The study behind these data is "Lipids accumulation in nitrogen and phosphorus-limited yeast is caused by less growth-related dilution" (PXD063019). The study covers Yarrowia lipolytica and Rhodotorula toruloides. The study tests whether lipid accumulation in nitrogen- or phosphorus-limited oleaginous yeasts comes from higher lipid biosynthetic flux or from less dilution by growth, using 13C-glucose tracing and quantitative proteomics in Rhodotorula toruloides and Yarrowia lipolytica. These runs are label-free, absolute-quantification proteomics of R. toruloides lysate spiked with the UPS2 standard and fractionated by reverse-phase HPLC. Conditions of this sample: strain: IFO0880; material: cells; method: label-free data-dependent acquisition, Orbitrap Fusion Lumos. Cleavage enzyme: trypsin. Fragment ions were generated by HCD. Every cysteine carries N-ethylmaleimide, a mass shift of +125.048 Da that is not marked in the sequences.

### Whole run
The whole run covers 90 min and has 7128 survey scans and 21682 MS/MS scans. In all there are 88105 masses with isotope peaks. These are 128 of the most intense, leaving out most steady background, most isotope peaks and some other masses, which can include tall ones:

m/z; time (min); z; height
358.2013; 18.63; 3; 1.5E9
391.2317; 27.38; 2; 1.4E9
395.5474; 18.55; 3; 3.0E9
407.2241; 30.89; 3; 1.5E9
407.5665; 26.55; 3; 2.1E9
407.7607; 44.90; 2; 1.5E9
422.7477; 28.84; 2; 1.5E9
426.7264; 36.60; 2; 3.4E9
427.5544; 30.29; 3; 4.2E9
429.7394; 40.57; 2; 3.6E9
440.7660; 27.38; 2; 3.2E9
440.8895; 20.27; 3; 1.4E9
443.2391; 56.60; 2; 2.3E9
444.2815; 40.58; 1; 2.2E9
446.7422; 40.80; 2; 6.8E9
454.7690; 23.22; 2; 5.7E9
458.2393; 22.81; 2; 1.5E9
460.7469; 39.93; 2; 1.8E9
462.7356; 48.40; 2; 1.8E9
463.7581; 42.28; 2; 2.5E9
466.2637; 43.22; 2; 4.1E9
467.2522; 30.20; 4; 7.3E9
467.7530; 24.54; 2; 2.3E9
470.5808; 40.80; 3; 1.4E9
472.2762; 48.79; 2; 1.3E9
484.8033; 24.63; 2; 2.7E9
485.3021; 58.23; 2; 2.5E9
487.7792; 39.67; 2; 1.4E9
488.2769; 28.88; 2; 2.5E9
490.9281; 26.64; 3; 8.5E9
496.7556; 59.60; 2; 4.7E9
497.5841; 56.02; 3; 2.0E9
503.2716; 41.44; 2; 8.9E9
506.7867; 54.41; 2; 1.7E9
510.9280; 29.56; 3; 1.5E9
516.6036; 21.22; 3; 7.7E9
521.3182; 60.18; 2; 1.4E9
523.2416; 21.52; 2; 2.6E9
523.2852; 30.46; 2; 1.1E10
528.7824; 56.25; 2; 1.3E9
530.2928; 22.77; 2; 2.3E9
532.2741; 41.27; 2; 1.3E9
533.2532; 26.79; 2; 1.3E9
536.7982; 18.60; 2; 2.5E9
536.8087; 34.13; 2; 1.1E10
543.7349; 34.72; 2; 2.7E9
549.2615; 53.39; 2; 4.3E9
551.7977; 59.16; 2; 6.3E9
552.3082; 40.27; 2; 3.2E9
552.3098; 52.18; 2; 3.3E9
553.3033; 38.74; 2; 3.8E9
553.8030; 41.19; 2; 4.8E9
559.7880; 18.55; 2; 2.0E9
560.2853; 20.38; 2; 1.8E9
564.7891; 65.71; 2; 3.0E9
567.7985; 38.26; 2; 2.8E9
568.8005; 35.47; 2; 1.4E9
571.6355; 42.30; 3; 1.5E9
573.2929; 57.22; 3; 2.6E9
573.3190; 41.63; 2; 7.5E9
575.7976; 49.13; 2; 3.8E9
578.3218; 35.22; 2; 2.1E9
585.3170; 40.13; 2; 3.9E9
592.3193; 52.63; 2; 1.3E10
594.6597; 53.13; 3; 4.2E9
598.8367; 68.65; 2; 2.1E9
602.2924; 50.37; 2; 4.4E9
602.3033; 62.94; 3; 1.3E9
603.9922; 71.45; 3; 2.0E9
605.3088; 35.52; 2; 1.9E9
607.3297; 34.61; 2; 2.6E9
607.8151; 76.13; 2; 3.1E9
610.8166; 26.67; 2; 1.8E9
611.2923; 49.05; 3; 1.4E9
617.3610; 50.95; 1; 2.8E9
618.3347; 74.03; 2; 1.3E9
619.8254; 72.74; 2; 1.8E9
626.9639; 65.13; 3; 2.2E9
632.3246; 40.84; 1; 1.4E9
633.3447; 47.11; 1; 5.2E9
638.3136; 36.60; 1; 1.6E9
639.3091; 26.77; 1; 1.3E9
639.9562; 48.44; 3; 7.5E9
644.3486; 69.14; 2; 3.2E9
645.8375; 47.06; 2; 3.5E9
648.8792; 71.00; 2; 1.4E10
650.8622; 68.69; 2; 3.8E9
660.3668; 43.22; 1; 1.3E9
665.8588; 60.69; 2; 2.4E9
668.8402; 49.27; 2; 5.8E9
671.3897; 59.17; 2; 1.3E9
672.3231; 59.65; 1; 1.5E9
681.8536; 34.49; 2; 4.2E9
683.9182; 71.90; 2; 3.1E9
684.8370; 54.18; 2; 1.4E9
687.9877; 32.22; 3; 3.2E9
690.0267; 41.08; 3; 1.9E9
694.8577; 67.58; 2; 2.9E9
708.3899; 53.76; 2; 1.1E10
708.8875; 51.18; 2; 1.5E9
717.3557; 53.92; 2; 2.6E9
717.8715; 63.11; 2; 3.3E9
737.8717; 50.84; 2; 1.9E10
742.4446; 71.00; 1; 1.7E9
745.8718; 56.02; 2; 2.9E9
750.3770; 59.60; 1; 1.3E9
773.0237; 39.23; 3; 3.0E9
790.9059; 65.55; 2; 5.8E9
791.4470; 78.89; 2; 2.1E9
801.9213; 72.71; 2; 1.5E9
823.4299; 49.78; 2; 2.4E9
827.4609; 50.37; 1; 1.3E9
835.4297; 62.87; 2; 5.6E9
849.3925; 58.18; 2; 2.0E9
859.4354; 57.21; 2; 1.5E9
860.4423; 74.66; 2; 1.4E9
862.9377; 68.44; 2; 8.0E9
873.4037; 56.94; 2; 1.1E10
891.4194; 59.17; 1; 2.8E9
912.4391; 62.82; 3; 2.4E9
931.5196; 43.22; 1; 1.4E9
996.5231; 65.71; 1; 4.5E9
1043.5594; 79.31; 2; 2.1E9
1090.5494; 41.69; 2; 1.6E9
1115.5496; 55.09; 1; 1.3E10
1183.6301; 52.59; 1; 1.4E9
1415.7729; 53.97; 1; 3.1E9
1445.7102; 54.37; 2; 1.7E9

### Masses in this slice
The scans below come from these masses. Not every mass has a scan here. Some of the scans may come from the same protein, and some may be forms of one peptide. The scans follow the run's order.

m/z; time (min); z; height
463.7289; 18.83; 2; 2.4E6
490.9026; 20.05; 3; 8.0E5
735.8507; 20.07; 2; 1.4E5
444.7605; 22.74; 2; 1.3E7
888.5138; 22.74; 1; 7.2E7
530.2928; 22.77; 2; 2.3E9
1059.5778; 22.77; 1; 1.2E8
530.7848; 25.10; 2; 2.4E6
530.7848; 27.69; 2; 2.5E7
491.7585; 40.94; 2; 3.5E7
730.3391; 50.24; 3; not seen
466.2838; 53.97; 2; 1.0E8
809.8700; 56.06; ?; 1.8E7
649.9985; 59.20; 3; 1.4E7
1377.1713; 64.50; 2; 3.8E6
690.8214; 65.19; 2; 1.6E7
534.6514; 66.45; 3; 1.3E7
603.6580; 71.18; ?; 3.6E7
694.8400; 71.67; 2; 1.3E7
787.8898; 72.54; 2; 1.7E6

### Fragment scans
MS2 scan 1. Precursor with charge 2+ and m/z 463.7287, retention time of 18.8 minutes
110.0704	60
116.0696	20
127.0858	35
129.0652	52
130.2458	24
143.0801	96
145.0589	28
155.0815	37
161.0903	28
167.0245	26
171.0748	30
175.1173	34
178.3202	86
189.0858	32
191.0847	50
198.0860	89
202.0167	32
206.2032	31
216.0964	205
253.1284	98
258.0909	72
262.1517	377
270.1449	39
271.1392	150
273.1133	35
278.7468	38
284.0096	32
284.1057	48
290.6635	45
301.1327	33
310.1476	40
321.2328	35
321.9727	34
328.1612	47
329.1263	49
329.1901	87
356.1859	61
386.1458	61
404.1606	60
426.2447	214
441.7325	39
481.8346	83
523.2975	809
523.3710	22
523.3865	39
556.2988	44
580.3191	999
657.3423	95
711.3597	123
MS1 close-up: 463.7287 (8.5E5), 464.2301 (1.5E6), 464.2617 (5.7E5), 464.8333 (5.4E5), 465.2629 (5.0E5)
Labelled peaks: 175.1173 -> y1 +R | 329.1901 -> y3 +PG | 426.2447 -> y4 +P | 523.2975 -> y5 +P | 262.1517 -> y5++ | 580.3191 -> y6 +G | 290.6635 -> y6++ | 711.3597 -> y7 +M | 356.1859 -> y7++ | 129.0652 -> b2 +AG | 216.0964 -> b3 +S | 404.1606 -> b5 +MG | 198.0860 -> b3-H2O | 329.1263 -> b4-H2O | 386.1458 -> b5-H2O | 127.0858 -> GP-CO internal | 145.0589 -> GS internal | 155.0815 -> GP internal
Best match: AGSMGPPPGR, probability 99%
Source protein: fructose-2,6-bisphosphate 2-phosphatase (AAT19DRAFT_15195, A0A2T0A6I4)

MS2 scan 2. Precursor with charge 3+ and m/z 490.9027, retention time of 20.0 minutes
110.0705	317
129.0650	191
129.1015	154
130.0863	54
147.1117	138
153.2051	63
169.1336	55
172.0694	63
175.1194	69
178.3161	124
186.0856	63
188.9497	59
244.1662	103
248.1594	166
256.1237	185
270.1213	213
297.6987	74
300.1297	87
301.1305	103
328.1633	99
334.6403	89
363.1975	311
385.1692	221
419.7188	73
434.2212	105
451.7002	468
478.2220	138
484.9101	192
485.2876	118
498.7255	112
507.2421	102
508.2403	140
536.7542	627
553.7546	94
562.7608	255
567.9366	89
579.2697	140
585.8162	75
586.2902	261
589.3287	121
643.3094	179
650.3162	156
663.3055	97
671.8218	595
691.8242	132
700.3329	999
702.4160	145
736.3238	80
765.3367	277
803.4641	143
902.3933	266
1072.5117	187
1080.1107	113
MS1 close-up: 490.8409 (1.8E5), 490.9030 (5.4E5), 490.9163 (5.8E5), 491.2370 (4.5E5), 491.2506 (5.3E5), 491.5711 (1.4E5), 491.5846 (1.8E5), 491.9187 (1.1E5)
Labelled peaks: 175.1194 -> y1 +R | 363.1975 -> y3 +ST | 478.2220 -> y4 +N[Deamidated] | 579.2697 -> y5 +T | 650.3162 -> y6 +A | 765.3367 -> y7 +D | 902.3933 -> y8 +H | 451.7002 -> y8++ | 508.2403 -> y9++ +I | 1072.5117 -> y10 +G | 536.7542 -> y10++ | 586.2902 -> y11++ +V | 643.3094 -> y12++ +N | 671.8218 -> y13++ +G | 700.3329 -> y14++ +G | 129.0650 -> b2 +AG | 186.0856 -> b3 +G | 300.1297 -> b4 +N | 663.3055 -> y13-NH3++ | 691.8242 -> y14-NH3++ | 172.0694 -> GN internal | 328.1633 -> GGNV internal | 110.0705 -> immonium H
Best match: AGGNVGIHDATN[Deamidated]STR, probability 99%
Source protein: fructose-2,6-bisphosphate 2-phosphatase (AAT19DRAFT_15195, A0A2T0A6I4)

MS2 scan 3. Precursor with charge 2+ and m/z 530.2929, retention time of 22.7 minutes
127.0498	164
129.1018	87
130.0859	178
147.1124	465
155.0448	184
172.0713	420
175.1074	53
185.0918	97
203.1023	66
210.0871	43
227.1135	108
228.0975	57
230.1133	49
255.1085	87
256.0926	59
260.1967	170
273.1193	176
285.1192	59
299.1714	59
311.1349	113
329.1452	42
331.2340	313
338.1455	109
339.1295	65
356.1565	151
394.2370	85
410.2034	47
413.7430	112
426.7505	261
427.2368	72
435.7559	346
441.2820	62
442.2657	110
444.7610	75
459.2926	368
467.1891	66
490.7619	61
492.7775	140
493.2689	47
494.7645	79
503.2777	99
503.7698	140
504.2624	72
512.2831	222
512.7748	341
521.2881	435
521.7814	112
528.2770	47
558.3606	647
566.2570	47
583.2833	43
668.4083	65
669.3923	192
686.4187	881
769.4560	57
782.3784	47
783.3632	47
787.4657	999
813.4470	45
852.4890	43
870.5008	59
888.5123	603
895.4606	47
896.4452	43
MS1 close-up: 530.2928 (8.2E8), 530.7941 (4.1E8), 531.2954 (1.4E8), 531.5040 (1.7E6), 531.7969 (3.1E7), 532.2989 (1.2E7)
Labelled peaks: 147.1124 -> y1 +K | 260.1967 -> y2 +I | 331.2340 -> y3 +A | 459.2926 -> y4 +Q | 558.3606 -> y5 +V | 686.4187 -> y6 +Q | 787.4657 -> y7 +T | 394.2370 -> y7++ | 888.5123 -> y8 +T | 444.7610 -> y8++ | 172.0713 -> b2 +GN | 273.1193 -> b3 +T | 129.1018 -> y1-H2O | 130.0859 -> y1-NH3 | 441.2820 -> y4-H2O | 442.2657 -> y4-NH3 | 669.3923 -> y6-NH3 | 769.4560 -> y7-H2O | 870.5008 -> y8-H2O | 435.7559 -> y8-H2O++ | 492.7775 -> y9-H2O++ | 493.2689 -> y9-NH3++ | 155.0448 -> b2-NH3 | 255.1085 -> b3-H2O | 256.0926 -> b3-NH3 | 356.1565 -> b4-H2O | 583.2833 -> b6-H2O | 782.3784 -> b8-H2O | 783.3632 -> b8-NH3 | 895.4606 -> b9-H2O | 896.4452 -> b9-NH3 | 521.2881 -> precursor-H2O++ | 521.7814 -> precursor-NH3++ | 175.1074 -> TT-CO internal | 185.0918 -> TT-H2O internal | 203.1023 -> TT internal | 230.1133 -> TQ internal | 299.1714 -> VQA internal
Best match: GNTTQVQAIK, probability 99%
Source protein: BY PROTMAP: gi|472584330|gb|EMS21924.1| protein of 14-3-3 protein family [Rhodosporidium toruloides NP11] gi|647395337|emb|CDR36665.1| RHTO0S02e05248g1_1 [Rhodosporidium toruloides] (FGENESH: predicted gene_8.327, A0A0K3CN55)

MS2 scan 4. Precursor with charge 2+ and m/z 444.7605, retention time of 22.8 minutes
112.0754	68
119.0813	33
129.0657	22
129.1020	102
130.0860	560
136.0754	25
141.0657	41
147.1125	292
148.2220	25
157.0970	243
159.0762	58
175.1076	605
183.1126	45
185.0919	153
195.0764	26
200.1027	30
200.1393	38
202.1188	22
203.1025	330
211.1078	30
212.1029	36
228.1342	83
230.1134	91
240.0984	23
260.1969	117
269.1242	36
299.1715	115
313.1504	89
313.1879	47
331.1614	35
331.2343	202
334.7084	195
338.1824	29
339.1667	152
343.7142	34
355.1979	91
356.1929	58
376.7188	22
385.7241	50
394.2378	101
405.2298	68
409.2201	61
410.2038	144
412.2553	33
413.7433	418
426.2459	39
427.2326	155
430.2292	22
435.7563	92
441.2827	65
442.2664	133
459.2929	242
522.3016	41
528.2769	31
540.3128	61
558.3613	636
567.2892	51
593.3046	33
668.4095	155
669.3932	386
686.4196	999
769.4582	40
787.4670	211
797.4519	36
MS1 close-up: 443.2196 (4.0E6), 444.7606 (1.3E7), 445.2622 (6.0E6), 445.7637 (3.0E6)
Compared with scan 3, this peptide measures about 171.06 Da lighter. Shared peaks include that scan's y1, y2, y3, y4, y5, y6, y7 and y7++.
Labelled peaks: 147.1125 -> y1 +K | 260.1969 -> y2 +I | 331.2343 -> y3 +A | 459.2929 -> y4 +Q | 558.3613 -> y5 +V | 686.4196 -> y6 +Q | 343.7142 -> y6++ | 787.4670 -> y7 +T | 394.2378 -> y7++ | 203.1025 -> b2 +TT | 331.1614 -> b3 +Q | 430.2292 -> b4 +V | 129.1020 -> y1-H2O | 130.0860 -> y1-NH3 | 441.2827 -> y4-H2O | 442.2664 -> y4-NH3 | 669.3932 -> y6-NH3 | 769.4582 -> y7-H2O | 385.7241 -> y7-NH3++ | 185.0919 -> b2-H2O | 313.1504 -> b3-H2O | 175.1076 -> a2 | 435.7563 -> precursor-H2O++ | 200.1027 -> QA internal | 200.1393 -> QV-CO internal | 202.1188 -> TQ-CO internal | 212.1029 -> TQ-H2O internal | 228.1342 -> QV internal | 230.1134 -> TQ internal | 299.1715 -> VQA internal | 313.1879 -> QAI internal | 356.1929 -> QVQ internal | 412.2553 -> VQAI internal | 427.2326 -> QVQA internal
Best match: TTQVQAIK, probability 99%
Source protein: BY PROTMAP: gi|472584330|gb|EMS21924.1| protein of 14-3-3 protein family [Rhodosporidium toruloides NP11] gi|647395337|emb|CDR36665.1| RHTO0S02e05248g1_1 [Rhodosporidium toruloides] (FGENESH: predicted gene_8.327, A0A0K3CN55)

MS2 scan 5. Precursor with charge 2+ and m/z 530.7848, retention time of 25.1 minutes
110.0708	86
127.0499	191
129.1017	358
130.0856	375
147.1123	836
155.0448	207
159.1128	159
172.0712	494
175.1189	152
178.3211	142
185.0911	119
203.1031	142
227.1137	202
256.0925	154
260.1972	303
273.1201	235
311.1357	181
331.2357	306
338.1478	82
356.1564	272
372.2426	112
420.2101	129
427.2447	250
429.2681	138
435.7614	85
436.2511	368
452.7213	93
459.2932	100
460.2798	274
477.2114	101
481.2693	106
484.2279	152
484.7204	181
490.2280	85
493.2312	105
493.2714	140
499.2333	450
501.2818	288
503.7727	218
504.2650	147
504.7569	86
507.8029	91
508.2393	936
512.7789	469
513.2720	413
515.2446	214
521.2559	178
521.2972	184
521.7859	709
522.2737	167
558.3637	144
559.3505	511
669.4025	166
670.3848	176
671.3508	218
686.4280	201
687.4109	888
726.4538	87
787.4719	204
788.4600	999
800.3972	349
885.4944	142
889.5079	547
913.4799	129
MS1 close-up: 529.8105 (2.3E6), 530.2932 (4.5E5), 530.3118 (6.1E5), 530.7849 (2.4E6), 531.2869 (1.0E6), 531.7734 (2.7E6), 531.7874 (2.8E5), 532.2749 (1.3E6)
Compared with scan 3, this peptide measures about 0.98 Da heavier. Shared peaks include that scan's b2, b3, y1, y2 and y3. Shifted by that mass: that scan's y4 to 460.2798, y5 to 559.3505, y6 to 687.4109, y7 to 788.4600, y8 to 889.5079.
Labelled peaks: 147.1123 -> y1 +K | 260.1972 -> y2 +I | 331.2357 -> y3 +A | 460.2798 -> y4 +Q[Deamidated] | 559.3505 -> y5 +V | 687.4109 -> y6 +Q | 788.4600 -> y7 +T | 889.5079 -> y8 +T | 172.0712 -> b2 +GN | 273.1201 -> b3 +T | 129.1017 -> y1-H2O | 130.0856 -> y1-NH3 | 670.3848 -> y6-NH3 | 436.2511 -> y8-H2O++ | 493.2714 -> y9-H2O++ | 155.0448 -> b2-NH3 | 256.0925 -> b3-NH3 | 356.1564 -> b4-H2O | 521.7859 -> precursor-H2O++ | 522.2737 -> precursor-NH3++ | 203.1031 -> TT internal
Best match: GNTTQVQ[Deamidated]AIK, probability 90%; else GNTTQ[Deamidated]VQAIK, probability 5%
Source protein: BY PROTMAP: gi|472584330|gb|EMS21924.1| protein of 14-3-3 protein family [Rhodosporidium toruloides NP11] gi|647395337|emb|CDR36665.1| RHTO0S02e05248g1_1 [Rhodosporidium toruloides] (FGENESH: predicted gene_8.327, A0A0K3CN55)

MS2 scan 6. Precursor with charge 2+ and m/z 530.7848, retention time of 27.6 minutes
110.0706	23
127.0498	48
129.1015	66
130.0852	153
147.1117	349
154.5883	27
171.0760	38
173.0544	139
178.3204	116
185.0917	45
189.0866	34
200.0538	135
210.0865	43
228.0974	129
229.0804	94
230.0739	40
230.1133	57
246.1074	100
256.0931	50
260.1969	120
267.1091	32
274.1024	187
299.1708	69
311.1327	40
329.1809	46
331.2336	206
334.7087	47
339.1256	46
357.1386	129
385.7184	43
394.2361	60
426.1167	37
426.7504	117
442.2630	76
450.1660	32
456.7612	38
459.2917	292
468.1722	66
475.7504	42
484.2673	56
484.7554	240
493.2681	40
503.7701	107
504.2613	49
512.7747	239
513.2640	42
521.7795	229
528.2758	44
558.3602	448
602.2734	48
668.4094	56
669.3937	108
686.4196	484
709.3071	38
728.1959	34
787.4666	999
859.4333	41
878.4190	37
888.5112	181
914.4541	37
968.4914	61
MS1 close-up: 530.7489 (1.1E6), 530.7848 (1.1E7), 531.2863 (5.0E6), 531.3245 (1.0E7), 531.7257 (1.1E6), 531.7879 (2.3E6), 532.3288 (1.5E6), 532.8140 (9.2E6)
The same precursor as scan 5, but 3 min later. A modification may sit on another residue here, which would move the fragments between the two sites. The peaks in common include that scan's y1, y2 and y3.
Labelled peaks: 147.1117 -> y1 +K | 260.1969 -> y2 +I | 331.2336 -> y3 +A | 459.2917 -> y4 +Q | 558.3602 -> y5 +V | 686.4196 -> y6 +Q | 787.4666 -> y7 +T | 394.2361 -> y7++ | 888.5112 -> y8 +T | 173.0544 -> b2 +GN[Deamidated] | 274.1024 -> b3 +T | 602.2734 -> b6 +TQV | 914.4541 -> b9 +QAI | 129.1015 -> y1-H2O | 130.0852 -> y1-NH3 | 442.2630 -> y4-NH3 | 669.3937 -> y6-NH3 | 385.7184 -> y7-NH3++ | 493.2681 -> y9-H2O++ | 256.0931 -> b3-H2O | 357.1386 -> b4-H2O | 246.1074 -> a3 | 521.7795 -> precursor-H2O++ | 230.1133 -> TQ internal | 299.1708 -> VQA internal | 329.1809 -> TQV internal
Best match: GN[Deamidated]TTQVQAIK, probability 98%
Source protein: BY PROTMAP: gi|472584330|gb|EMS21924.1| protein of 14-3-3 protein family [Rhodosporidium toruloides NP11] gi|647395337|emb|CDR36665.1| RHTO0S02e05248g1_1 [Rhodosporidium toruloides] (FGENESH: predicted gene_8.327, A0A0K3CN55)

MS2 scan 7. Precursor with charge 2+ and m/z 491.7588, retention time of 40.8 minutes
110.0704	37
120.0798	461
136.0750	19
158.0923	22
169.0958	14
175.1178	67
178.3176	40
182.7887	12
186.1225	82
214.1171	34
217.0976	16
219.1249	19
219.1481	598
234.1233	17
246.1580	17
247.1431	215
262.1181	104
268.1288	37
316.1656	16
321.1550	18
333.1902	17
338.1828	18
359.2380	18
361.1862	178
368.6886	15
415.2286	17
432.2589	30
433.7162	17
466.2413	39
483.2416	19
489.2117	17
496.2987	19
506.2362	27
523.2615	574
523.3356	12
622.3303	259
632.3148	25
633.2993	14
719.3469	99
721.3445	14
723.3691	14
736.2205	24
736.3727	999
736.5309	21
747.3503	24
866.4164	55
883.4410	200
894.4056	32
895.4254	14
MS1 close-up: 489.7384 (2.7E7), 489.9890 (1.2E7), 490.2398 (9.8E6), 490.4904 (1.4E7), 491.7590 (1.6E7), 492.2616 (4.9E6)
Labelled peaks: 175.1178 -> y1 +R | 338.1828 -> y2 +Y | 466.2413 -> y3 +Q | 523.2615 -> y4 +G | 622.3303 -> y5 +V | 736.3727 -> y6 +N | 368.6886 -> y6++ | 883.4410 -> y7 +F | 247.1431 -> b2 +VF | 361.1862 -> b3 +N | 158.0923 -> y1-NH3 | 321.1550 -> y2-NH3 | 506.2362 -> y4-NH3 | 719.3469 -> y6-NH3 | 866.4164 -> y7-NH3 | 433.7162 -> y7-NH3++ | 219.1481 -> a2 | 333.1902 -> a3 | 483.2416 -> precursor-NH3++ | 186.1225 -> NV-CO internal | 214.1171 -> NV internal | 234.1233 -> FN-CO internal | 262.1181 -> FN internal | 120.0798 -> immonium F | 136.0750 -> immonium Y
Best match: VFNVGQYR, probability 99%
Source protein: fructose-2,6-bisphosphate 2-phosphatase (AAT19DRAFT_15195, A0A2T0A6I4)

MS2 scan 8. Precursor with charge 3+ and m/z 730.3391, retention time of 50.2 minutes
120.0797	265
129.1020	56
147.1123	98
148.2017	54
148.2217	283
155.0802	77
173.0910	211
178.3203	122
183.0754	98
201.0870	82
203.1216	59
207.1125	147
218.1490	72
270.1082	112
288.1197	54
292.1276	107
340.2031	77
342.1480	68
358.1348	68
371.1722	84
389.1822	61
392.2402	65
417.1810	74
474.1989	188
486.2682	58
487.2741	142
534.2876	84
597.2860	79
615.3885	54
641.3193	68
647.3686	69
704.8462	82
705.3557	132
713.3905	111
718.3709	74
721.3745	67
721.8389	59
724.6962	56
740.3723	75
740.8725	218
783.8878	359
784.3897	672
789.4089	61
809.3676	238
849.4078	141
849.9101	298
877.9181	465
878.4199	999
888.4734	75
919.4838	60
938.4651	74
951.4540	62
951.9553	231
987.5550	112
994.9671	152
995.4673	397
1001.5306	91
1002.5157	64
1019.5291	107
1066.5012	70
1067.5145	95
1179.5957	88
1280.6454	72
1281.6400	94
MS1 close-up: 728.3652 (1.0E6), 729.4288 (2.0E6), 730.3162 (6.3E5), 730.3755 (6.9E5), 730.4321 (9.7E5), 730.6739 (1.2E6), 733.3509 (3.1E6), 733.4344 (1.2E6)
Labelled peaks: 147.1123 -> y1 +K | 218.1490 -> y2 +A | 597.2860 -> y5 +YSE | 809.3676 -> y7 +PD | 1066.5012 -> y9 +EK | 1179.5957 -> y10 +I | 1280.6454 -> y11 +T | 704.8462 -> y13++ +GA | 740.3723 -> y14++ +A | 783.8878 -> y15++ +S | 849.4078 -> y16++ +M | 877.9181 -> y17++ +G | 951.4540 -> y18++ +F | 994.9671 -> y19++ +S | 201.0870 -> b2 +EA | 288.1197 -> b3 +S | 129.1020 -> y1-H2O | 183.0754 -> b2-H2O | 270.1082 -> b3-H2O | 417.1810 -> b4-H2O | 474.1989 -> b5-H2O | 173.0910 -> a2 | 292.1276 -> SFG internal | 120.0797 -> immonium F | 784.3897 -> y15++ M+1 | 1281.6400 -> y11 M+1
Best match: EASFGMSAGATIEKPDYSEAK, probability 99%
Source protein: fructose-2,6-bisphosphate 2-phosphatase (AAT19DRAFT_15195, A0A2T0A6I4)

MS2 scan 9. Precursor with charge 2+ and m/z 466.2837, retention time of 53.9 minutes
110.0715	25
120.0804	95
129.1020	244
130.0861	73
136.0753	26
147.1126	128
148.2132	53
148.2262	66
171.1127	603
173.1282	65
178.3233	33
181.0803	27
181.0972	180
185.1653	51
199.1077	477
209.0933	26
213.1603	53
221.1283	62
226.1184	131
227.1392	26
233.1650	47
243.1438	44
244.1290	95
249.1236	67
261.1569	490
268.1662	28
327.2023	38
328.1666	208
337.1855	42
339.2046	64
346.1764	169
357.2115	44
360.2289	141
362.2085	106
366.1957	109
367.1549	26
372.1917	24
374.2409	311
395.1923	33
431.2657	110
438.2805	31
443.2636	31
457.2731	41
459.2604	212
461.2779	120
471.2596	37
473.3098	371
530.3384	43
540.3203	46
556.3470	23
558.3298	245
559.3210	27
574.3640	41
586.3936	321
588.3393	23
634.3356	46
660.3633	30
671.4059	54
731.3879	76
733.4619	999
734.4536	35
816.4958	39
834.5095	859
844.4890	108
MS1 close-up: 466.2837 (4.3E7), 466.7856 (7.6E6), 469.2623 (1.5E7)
Labelled peaks: 147.1126 -> y1 +K | 261.1569 -> y2 +N | 374.2409 -> y3 +I | 473.3098 -> y4 +V | 586.3936 -> y5 +I | 733.4619 -> y6 +F | 834.5095 -> y7 +T | 199.1077 -> b2 +PT | 346.1764 -> b3 +F | 459.2604 -> b4 +I | 558.3298 -> b5 +V | 129.1020 -> y1-H2O | 130.0861 -> y1-NH3 | 243.1438 -> y2-H2O | 244.1290 -> y2-NH3 | 357.2115 -> y3-NH3 | 816.4958 -> y7-H2O | 181.0972 -> b2-H2O | 328.1666 -> b3-H2O | 540.3203 -> b5-H2O | 171.1127 -> a2 | 431.2657 -> a4 | 530.3384 -> a5 | 185.1653 -> IV-CO internal | 213.1603 -> IV internal | 221.1283 -> TF-CO internal | 249.1236 -> TF internal | 327.2023 -> VIN internal | 360.2289 -> FIV internal | 362.2085 -> TFI internal | 461.2779 -> TFIV internal | 120.0804 -> immonium F
Best match: PTFIVINK, probability 99%
Source protein: BY PROTMAP: gi|342321539|gb|EGU13472.1| GTP binding protein 4 [Rhodotorula glutinis ATCC 204091] (FGENESH: predicted gene_8.279, A0A0K3CHX8)

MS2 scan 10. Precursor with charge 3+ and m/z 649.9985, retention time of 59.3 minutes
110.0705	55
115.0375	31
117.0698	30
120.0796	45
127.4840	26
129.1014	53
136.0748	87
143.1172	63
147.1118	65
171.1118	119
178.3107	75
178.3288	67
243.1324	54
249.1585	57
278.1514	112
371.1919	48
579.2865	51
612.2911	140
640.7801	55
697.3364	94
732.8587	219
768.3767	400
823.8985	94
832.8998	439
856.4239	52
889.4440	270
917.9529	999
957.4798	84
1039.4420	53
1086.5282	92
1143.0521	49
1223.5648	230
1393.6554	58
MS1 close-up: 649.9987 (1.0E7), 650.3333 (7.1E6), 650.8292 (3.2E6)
Labelled peaks: none made
Best match: no reliable match

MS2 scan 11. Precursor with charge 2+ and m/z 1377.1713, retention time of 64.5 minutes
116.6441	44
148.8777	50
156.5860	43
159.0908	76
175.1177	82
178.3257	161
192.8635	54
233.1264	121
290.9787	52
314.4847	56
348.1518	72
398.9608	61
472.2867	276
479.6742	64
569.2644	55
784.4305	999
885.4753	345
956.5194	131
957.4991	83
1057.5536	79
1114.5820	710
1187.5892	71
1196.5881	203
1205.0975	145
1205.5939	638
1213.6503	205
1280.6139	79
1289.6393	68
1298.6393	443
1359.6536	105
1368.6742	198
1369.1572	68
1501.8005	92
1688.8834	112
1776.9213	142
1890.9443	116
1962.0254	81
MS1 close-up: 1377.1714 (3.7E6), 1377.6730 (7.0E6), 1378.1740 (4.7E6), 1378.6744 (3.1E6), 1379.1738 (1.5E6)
Labelled peaks: 175.1177 -> y1 +R | 472.2867 -> y4 +PTV | 784.4305 -> y8 | 885.4753 -> y9 +T | 956.5194 -> y10 +A | 1057.5536 -> y11 +T | 1114.5820 -> y12 +G | 1213.6503 -> y13 +V | 1688.8834 -> y18 | 1205.0975 -> y25++ | 1196.5881 -> y25-NH3++ | 348.1518 -> PYS internal | 159.0908 -> immonium W
Best match: GTWPYSTANSSTSSLVGTATPGGTPTVR, probability 90%
Source protein: fructose-2,6-bisphosphate 2-phosphatase (AAT19DRAFT_15195, A0A2T0A6I4)

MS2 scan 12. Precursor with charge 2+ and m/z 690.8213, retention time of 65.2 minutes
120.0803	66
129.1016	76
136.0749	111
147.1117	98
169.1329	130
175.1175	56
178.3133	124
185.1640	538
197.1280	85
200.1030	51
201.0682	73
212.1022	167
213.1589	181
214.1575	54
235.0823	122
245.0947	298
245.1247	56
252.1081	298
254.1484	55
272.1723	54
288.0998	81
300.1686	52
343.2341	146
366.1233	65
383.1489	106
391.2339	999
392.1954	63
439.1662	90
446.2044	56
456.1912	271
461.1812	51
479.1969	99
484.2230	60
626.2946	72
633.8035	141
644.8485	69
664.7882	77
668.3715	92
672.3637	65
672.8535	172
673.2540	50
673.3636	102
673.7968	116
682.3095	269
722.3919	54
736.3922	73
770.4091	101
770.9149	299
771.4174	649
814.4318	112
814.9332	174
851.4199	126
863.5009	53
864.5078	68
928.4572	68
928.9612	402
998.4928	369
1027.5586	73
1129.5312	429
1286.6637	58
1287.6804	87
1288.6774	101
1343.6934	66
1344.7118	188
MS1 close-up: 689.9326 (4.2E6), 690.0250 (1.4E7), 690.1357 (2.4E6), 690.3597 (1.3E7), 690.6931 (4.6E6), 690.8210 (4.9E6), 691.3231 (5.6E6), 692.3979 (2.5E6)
Labelled peaks: 175.1175 -> y1 +R | 736.3922 -> y6 | 851.4199 -> y7 +D | 998.4928 -> y8 +F | 1129.5312 -> y9 +M | 633.8035 -> y10++ +H | 252.1081 -> b2 +NH | 383.1489 -> b3 +M | 235.0823 -> b2-NH3 | 366.1233 -> b3-NH3 | 682.3095 -> precursor-NH3++ | 120.0803 -> immonium F
Best match: NHMFDATEIFR, probability 95%
Source protein: BY PROTMAP: gi|472584505|gb|EMS22099.1| ER-derived vesicles protein ERV14 [Rhodosporidium toruloides NP11] gi|647395154|emb|CDR36370.1| RHTO0S02e01200g1_1 [Rhodosporidium toruloides] (FGENESH: predicted gene_17.111, A0A0K3CRQ9)

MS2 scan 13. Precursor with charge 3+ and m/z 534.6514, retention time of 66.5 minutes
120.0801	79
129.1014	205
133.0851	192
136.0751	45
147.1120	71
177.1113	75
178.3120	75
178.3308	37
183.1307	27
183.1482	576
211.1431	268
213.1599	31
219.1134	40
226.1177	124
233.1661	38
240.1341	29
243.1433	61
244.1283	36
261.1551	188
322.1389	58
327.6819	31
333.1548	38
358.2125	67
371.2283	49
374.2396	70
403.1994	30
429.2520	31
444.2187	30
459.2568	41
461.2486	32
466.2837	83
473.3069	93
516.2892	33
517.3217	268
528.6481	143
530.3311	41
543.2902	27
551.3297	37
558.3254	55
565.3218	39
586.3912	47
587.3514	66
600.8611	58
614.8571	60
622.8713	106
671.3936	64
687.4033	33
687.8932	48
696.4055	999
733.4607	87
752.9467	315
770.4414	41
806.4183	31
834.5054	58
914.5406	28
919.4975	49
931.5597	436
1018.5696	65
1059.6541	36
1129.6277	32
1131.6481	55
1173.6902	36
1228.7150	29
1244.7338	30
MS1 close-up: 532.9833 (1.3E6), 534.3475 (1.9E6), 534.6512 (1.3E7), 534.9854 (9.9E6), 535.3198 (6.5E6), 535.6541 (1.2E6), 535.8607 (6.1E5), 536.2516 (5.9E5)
Relative to scan 9, the neutral mass is about 670.38 Da heavier. The peaks in common include that scan's y1, y2, y3, y4, y5, y6 and y7. Moved by the same mass: that scan's b5 to 1228.7150 (b11 here).
Labelled peaks: 147.1120 -> y1 +K | 261.1551 -> y2 +N | 374.2396 -> y3 +I | 473.3069 -> y4 +V | 586.3912 -> y5 +I | 733.4607 -> y6 +F | 834.5054 -> y7 +T | 931.5597 -> y8 +P | 466.2837 -> y8++ | 1059.6541 -> y9 +K | 530.3311 -> y9++ | 1173.6902 -> y10 +N | 587.3514 -> y10++ | 1244.7338 -> y11 +A | 622.8713 -> y11++ | 696.4055 -> y12++ +F | 752.9467 -> y13++ +L | 211.1431 -> b2 +PL | 358.2125 -> b3 +F | 429.2520 -> b4 +A | 543.2902 -> b5 +N | 565.3218 -> b10++ | 1228.7150 -> b11 +V | 614.8571 -> b11++ | 129.1014 -> y1-H2O | 243.1433 -> y2-H2O | 244.1283 -> y2-NH3 | 914.5406 -> y8-NH3 | 687.4033 -> y12-H2O++ | 687.8932 -> y12-NH3++ | 327.6819 -> b6-NH3++ | 183.1482 -> a2 | 528.6481 -> precursor-H2O+++ | 213.1599 -> IV internal | 219.1134 -> FA internal | 333.1548 -> FAN internal | 459.2568 -> PTFI internal | 461.2486 -> FANK internal | 558.3254 -> PTFIV internal | 120.0801 -> immonium F
Best match: PLFANKPTFIVINK, probability 99%
Source protein: BY PROTMAP: gi|342321539|gb|EGU13472.1| GTP binding protein 4 [Rhodotorula glutinis ATCC 204091] (FGENESH: predicted gene_8.279, A0A0K3CHX8)

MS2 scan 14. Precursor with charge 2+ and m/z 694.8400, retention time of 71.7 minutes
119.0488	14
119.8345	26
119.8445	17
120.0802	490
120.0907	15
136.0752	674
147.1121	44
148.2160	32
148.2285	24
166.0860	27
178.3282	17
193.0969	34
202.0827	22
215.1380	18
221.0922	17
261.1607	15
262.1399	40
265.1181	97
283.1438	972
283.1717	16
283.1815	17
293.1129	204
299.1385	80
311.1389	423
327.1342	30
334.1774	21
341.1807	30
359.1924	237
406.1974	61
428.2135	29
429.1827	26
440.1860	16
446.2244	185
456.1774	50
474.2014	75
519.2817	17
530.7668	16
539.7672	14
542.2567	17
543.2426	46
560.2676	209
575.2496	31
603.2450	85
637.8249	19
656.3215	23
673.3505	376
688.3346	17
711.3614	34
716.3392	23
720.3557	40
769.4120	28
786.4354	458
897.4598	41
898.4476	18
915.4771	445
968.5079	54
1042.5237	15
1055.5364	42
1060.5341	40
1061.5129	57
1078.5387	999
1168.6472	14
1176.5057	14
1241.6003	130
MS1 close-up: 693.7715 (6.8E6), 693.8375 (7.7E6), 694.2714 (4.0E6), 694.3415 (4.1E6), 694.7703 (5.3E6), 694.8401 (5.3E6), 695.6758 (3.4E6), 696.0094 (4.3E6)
Labelled peaks: 147.1121 -> y1 +K | 262.1399 -> y2 +D | 359.1924 -> y3 +P | 446.2244 -> y4 +S | 560.2676 -> y5 +N | 673.3505 -> y6 +L | 786.4354 -> y7 +I | 915.4771 -> y8 +E | 1078.5387 -> y9 +Y | 1241.6003 -> y10 +Y | 311.1389 -> b2 +FY | 474.2014 -> b3 +Y | 603.2450 -> b4 +E | 341.1807 -> y3-H2O | 428.2135 -> y4-H2O | 542.2567 -> y5-H2O | 543.2426 -> y5-NH3 | 656.3215 -> y6-NH3 | 769.4120 -> y7-NH3 | 897.4598 -> y8-H2O | 898.4476 -> y8-NH3 | 1060.5341 -> y9-H2O | 1061.5129 -> y9-NH3 | 530.7668 -> y9-H2O++ | 283.1438 -> a2 | 575.2496 -> a4 | 202.0827 -> NS internal | 265.1181 -> YE-CO internal | 293.1129 -> YE internal | 299.1385 -> YY-CO internal | 327.1342 -> YY internal | 406.1974 -> YEI internal | 456.1774 -> YYE internal | 519.2817 -> YEIL internal | 120.0802 -> immonium F | 136.0752 -> immonium Y
Best match: FYYEILNSPDK, probability 99%
Source protein: BY PROTMAP: gi|472584330|gb|EMS21924.1| protein of 14-3-3 protein family [Rhodosporidium toruloides NP11] gi|647395337|emb|CDR36665.1| RHTO0S02e05248g1_1 [Rhodosporidium toruloides] (FGENESH: predicted gene_8.327, A0A0K3CN55)

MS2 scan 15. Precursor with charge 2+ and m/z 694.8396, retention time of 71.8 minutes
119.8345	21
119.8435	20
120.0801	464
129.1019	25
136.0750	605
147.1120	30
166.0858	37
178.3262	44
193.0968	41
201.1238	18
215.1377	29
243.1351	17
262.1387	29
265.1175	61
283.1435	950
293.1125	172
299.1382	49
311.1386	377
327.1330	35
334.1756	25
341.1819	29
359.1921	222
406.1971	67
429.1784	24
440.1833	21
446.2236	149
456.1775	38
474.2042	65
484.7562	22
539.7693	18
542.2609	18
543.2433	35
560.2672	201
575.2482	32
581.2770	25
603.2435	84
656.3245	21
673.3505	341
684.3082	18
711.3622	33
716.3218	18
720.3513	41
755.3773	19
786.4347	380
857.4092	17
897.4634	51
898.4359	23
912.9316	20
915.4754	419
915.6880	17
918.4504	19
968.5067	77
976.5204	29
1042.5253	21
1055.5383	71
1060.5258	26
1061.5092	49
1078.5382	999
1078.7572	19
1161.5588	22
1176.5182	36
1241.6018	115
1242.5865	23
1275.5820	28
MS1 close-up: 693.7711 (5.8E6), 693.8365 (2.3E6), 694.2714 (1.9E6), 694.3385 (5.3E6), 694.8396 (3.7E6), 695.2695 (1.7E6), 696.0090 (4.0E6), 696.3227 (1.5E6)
The same precursor as scan 14 and at about the same time. Recurring here: scan 14's y3, y4, y5, y6, y7, y8, y9 and y10.
Labelled peaks: 147.1120 -> y1 +K | 262.1387 -> y2 +D | 359.1921 -> y3 +P | 446.2236 -> y4 +S | 560.2672 -> y5 +N | 673.3505 -> y6 +L | 786.4347 -> y7 +I | 915.4754 -> y8 +E | 1078.5382 -> y9 +Y | 539.7693 -> y9++ | 1241.6018 -> y10 +Y | 311.1386 -> b2 +FY | 474.2042 -> b3 +Y | 603.2435 -> b4 +E | 716.3218 -> b5 +I | 129.1019 -> y1-H2O | 341.1819 -> y3-H2O | 542.2609 -> y5-H2O | 543.2433 -> y5-NH3 | 656.3245 -> y6-NH3 | 897.4634 -> y8-H2O | 1060.5258 -> y9-H2O | 1061.5092 -> y9-NH3 | 283.1435 -> a2 | 575.2482 -> a4 | 215.1377 -> EI-CO internal | 243.1351 -> EI internal | 265.1175 -> YE-CO internal | 293.1125 -> YE internal | 299.1382 -> YY-CO internal | 327.1330 -> YY internal | 406.1971 -> YEI internal | 456.1775 -> YYE internal | 120.0801 -> immonium F | 136.0750 -> immonium Y
Best match: FYYEILNSPDK, probability 99%
Source protein: BY PROTMAP: gi|472584330|gb|EMS21924.1| protein of 14-3-3 protein family [Rhodosporidium toruloides NP11] gi|647395337|emb|CDR36665.1| RHTO0S02e05248g1_1 [Rhodosporidium toruloides] (FGENESH: predicted gene_8.327, A0A0K3CN55)

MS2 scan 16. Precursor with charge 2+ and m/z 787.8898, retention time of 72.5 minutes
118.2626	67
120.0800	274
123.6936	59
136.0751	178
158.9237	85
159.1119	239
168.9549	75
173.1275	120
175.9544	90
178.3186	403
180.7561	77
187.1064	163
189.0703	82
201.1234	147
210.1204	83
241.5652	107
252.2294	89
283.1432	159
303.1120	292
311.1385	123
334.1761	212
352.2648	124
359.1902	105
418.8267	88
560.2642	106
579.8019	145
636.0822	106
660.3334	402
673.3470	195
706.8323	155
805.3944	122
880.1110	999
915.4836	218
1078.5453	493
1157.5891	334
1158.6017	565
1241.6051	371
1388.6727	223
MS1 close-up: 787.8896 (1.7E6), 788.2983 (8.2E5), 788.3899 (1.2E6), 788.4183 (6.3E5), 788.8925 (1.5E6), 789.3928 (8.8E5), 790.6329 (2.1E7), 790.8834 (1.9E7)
Relative to scan 14, this peptide measures about 186.10 Da heavier. Recurring here: scan 14's y3, y5, y6, y8, y9 and y10.
Labelled peaks: 359.1902 -> y3 +PDK | 560.2642 -> y5 +NS | 673.3470 -> y6 +L | 915.4836 -> y8 +EI | 1078.5453 -> y9 +Y | 1241.6051 -> y10 +Y | 1388.6727 -> y11 +F | 187.1064 -> b2 +SV | 334.1761 -> b3 +F | 159.1119 -> a2 | 120.0800 -> immonium F | 136.0751 -> immonium Y
Best match: SVFYYEILNSPDK, probability 99%
Source protein: BY PROTMAP: gi|472584330|gb|EMS21924.1| protein of 14-3-3 protein family [Rhodosporidium toruloides NP11] gi|647395337|emb|CDR36665.1| RHTO0S02e05248g1_1 [Rhodosporidium toruloides] (FGENESH: predicted gene_8.327, A0A0K3CN55)

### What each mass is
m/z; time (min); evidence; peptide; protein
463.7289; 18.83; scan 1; AGSMGPPPGR; fructose-2,6-bisphosphate 2-phosphatase (A0A2T0A6I4)
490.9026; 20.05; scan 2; AGGNVGIHDATN[Deamidated]STR; fructose-2,6-bisphosphate 2-phosphatase (A0A2T0A6I4)
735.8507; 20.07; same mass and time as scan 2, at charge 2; AGGNVGIHDATN[Deamidated]STR; fructose-2,6-bisphosphate 2-phosphatase (A0A2T0A6I4)
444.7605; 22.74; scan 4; TTQVQAIK; BY PROTMAP: gi|472584330|gb|EMS21924.1| protein of 14-3-3 protein family [Rhodosporidium toruloides NP11] gi|647395337|emb|CDR36665.1| RHTO0S02e05248g1_1 [Rhodosporidium toruloides] (A0A0K3CN55)
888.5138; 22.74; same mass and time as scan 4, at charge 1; TTQVQAIK; BY PROTMAP: gi|472584330|gb|EMS21924.1| protein of 14-3-3 protein family [Rhodosporidium toruloides NP11] gi|647395337|emb|CDR36665.1| RHTO0S02e05248g1_1 [Rhodosporidium toruloides] (A0A0K3CN55)
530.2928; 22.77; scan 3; GNTTQVQAIK; BY PROTMAP: gi|472584330|gb|EMS21924.1| protein of 14-3-3 protein family [Rhodosporidium toruloides NP11] gi|647395337|emb|CDR36665.1| RHTO0S02e05248g1_1 [Rhodosporidium toruloides] (A0A0K3CN55)
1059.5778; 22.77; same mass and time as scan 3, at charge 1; GNTTQVQAIK; BY PROTMAP: gi|472584330|gb|EMS21924.1| protein of 14-3-3 protein family [Rhodosporidium toruloides NP11] gi|647395337|emb|CDR36665.1| RHTO0S02e05248g1_1 [Rhodosporidium toruloides] (A0A0K3CN55)
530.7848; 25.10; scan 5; GNTTQVQ[Deamidated]AIK (site uncertain); BY PROTMAP: gi|472584330|gb|EMS21924.1| protein of 14-3-3 protein family [Rhodosporidium toruloides NP11] gi|647395337|emb|CDR36665.1| RHTO0S02e05248g1_1 [Rhodosporidium toruloides] (A0A0K3CN55)
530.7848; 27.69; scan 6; GN[Deamidated]TTQVQAIK; BY PROTMAP: gi|472584330|gb|EMS21924.1| protein of 14-3-3 protein family [Rhodosporidium toruloides NP11] gi|647395337|emb|CDR36665.1| RHTO0S02e05248g1_1 [Rhodosporidium toruloides] (A0A0K3CN55)
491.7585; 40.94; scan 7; VFNVGQYR; fructose-2,6-bisphosphate 2-phosphatase (A0A2T0A6I4)
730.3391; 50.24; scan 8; EASFGMSAGATIEKPDYSEAK; fructose-2,6-bisphosphate 2-phosphatase (A0A2T0A6I4)
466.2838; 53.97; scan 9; PTFIVINK; BY PROTMAP: gi|342321539|gb|EGU13472.1| GTP binding protein 4 [Rhodotorula glutinis ATCC 204091] (A0A0K3CHX8)
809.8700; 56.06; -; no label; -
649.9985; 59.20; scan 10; no label; -
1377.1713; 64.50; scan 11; GTWPYSTANSSTSSLVGTATPGGTPTVR; fructose-2,6-bisphosphate 2-phosphatase (A0A2T0A6I4)
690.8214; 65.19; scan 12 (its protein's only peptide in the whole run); NHMFDATEIFR; BY PROTMAP: gi|472584505|gb|EMS22099.1| ER-derived vesicles protein ERV14 [Rhodosporidium toruloides NP11] gi|647395154|emb|CDR36370.1| RHTO0S02e01200g1_1 [Rhodosporidium toruloides] (A0A0K3CRQ9) (rests on one peptide)
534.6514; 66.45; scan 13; PLFANKPTFIVINK; BY PROTMAP: gi|342321539|gb|EGU13472.1| GTP binding protein 4 [Rhodotorula glutinis ATCC 204091] (A0A0K3CHX8)
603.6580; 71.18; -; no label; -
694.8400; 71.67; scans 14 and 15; FYYEILNSPDK; BY PROTMAP: gi|472584330|gb|EMS21924.1| protein of 14-3-3 protein family [Rhodosporidium toruloides NP11] gi|647395337|emb|CDR36665.1| RHTO0S02e05248g1_1 [Rhodosporidium toruloides] (A0A0K3CN55)
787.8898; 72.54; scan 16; SVFYYEILNSPDK; BY PROTMAP: gi|472584330|gb|EMS21924.1| protein of 14-3-3 protein family [Rhodosporidium toruloides NP11] gi|647395337|emb|CDR36665.1| RHTO0S02e05248g1_1 [Rhodosporidium toruloides] (A0A0K3CN55)

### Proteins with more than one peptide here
- Scans 1, 2, 7, 8 and 11: 5 peptides of fructose-2,6-bisphosphate 2-phosphatase (AAT19DRAFT_15195, A0A2T0A6I4). These scans cover residues 123-132, 156-183, 193-213, 246-253 and 303-317 of its 670 residues.
- Scans 3, 4, 5, 6, 14, 15 and 16: 4 peptides of BY PROTMAP: gi|472584330|gb|EMS21924.1| protein of 14-3-3 protein family [Rhodosporidium toruloides NP11] gi|647395337|emb|CDR36665.1| RHTO0S02e05248g1_1 [Rhodosporidium toruloides] (FGENESH: predicted gene_8.327, A0A0K3CN55). These scans cover residues 77-86 and 181-193 of its 233 residues.
- Scans 9 and 13: 2 peptides of BY PROTMAP: gi|342321539|gb|EGU13472.1| GTP binding protein 4 [Rhodotorula glutinis ATCC 204091] (FGENESH: predicted gene_8.279, A0A0K3CHX8). These scans cover residues 277-290 of its 1007 residues.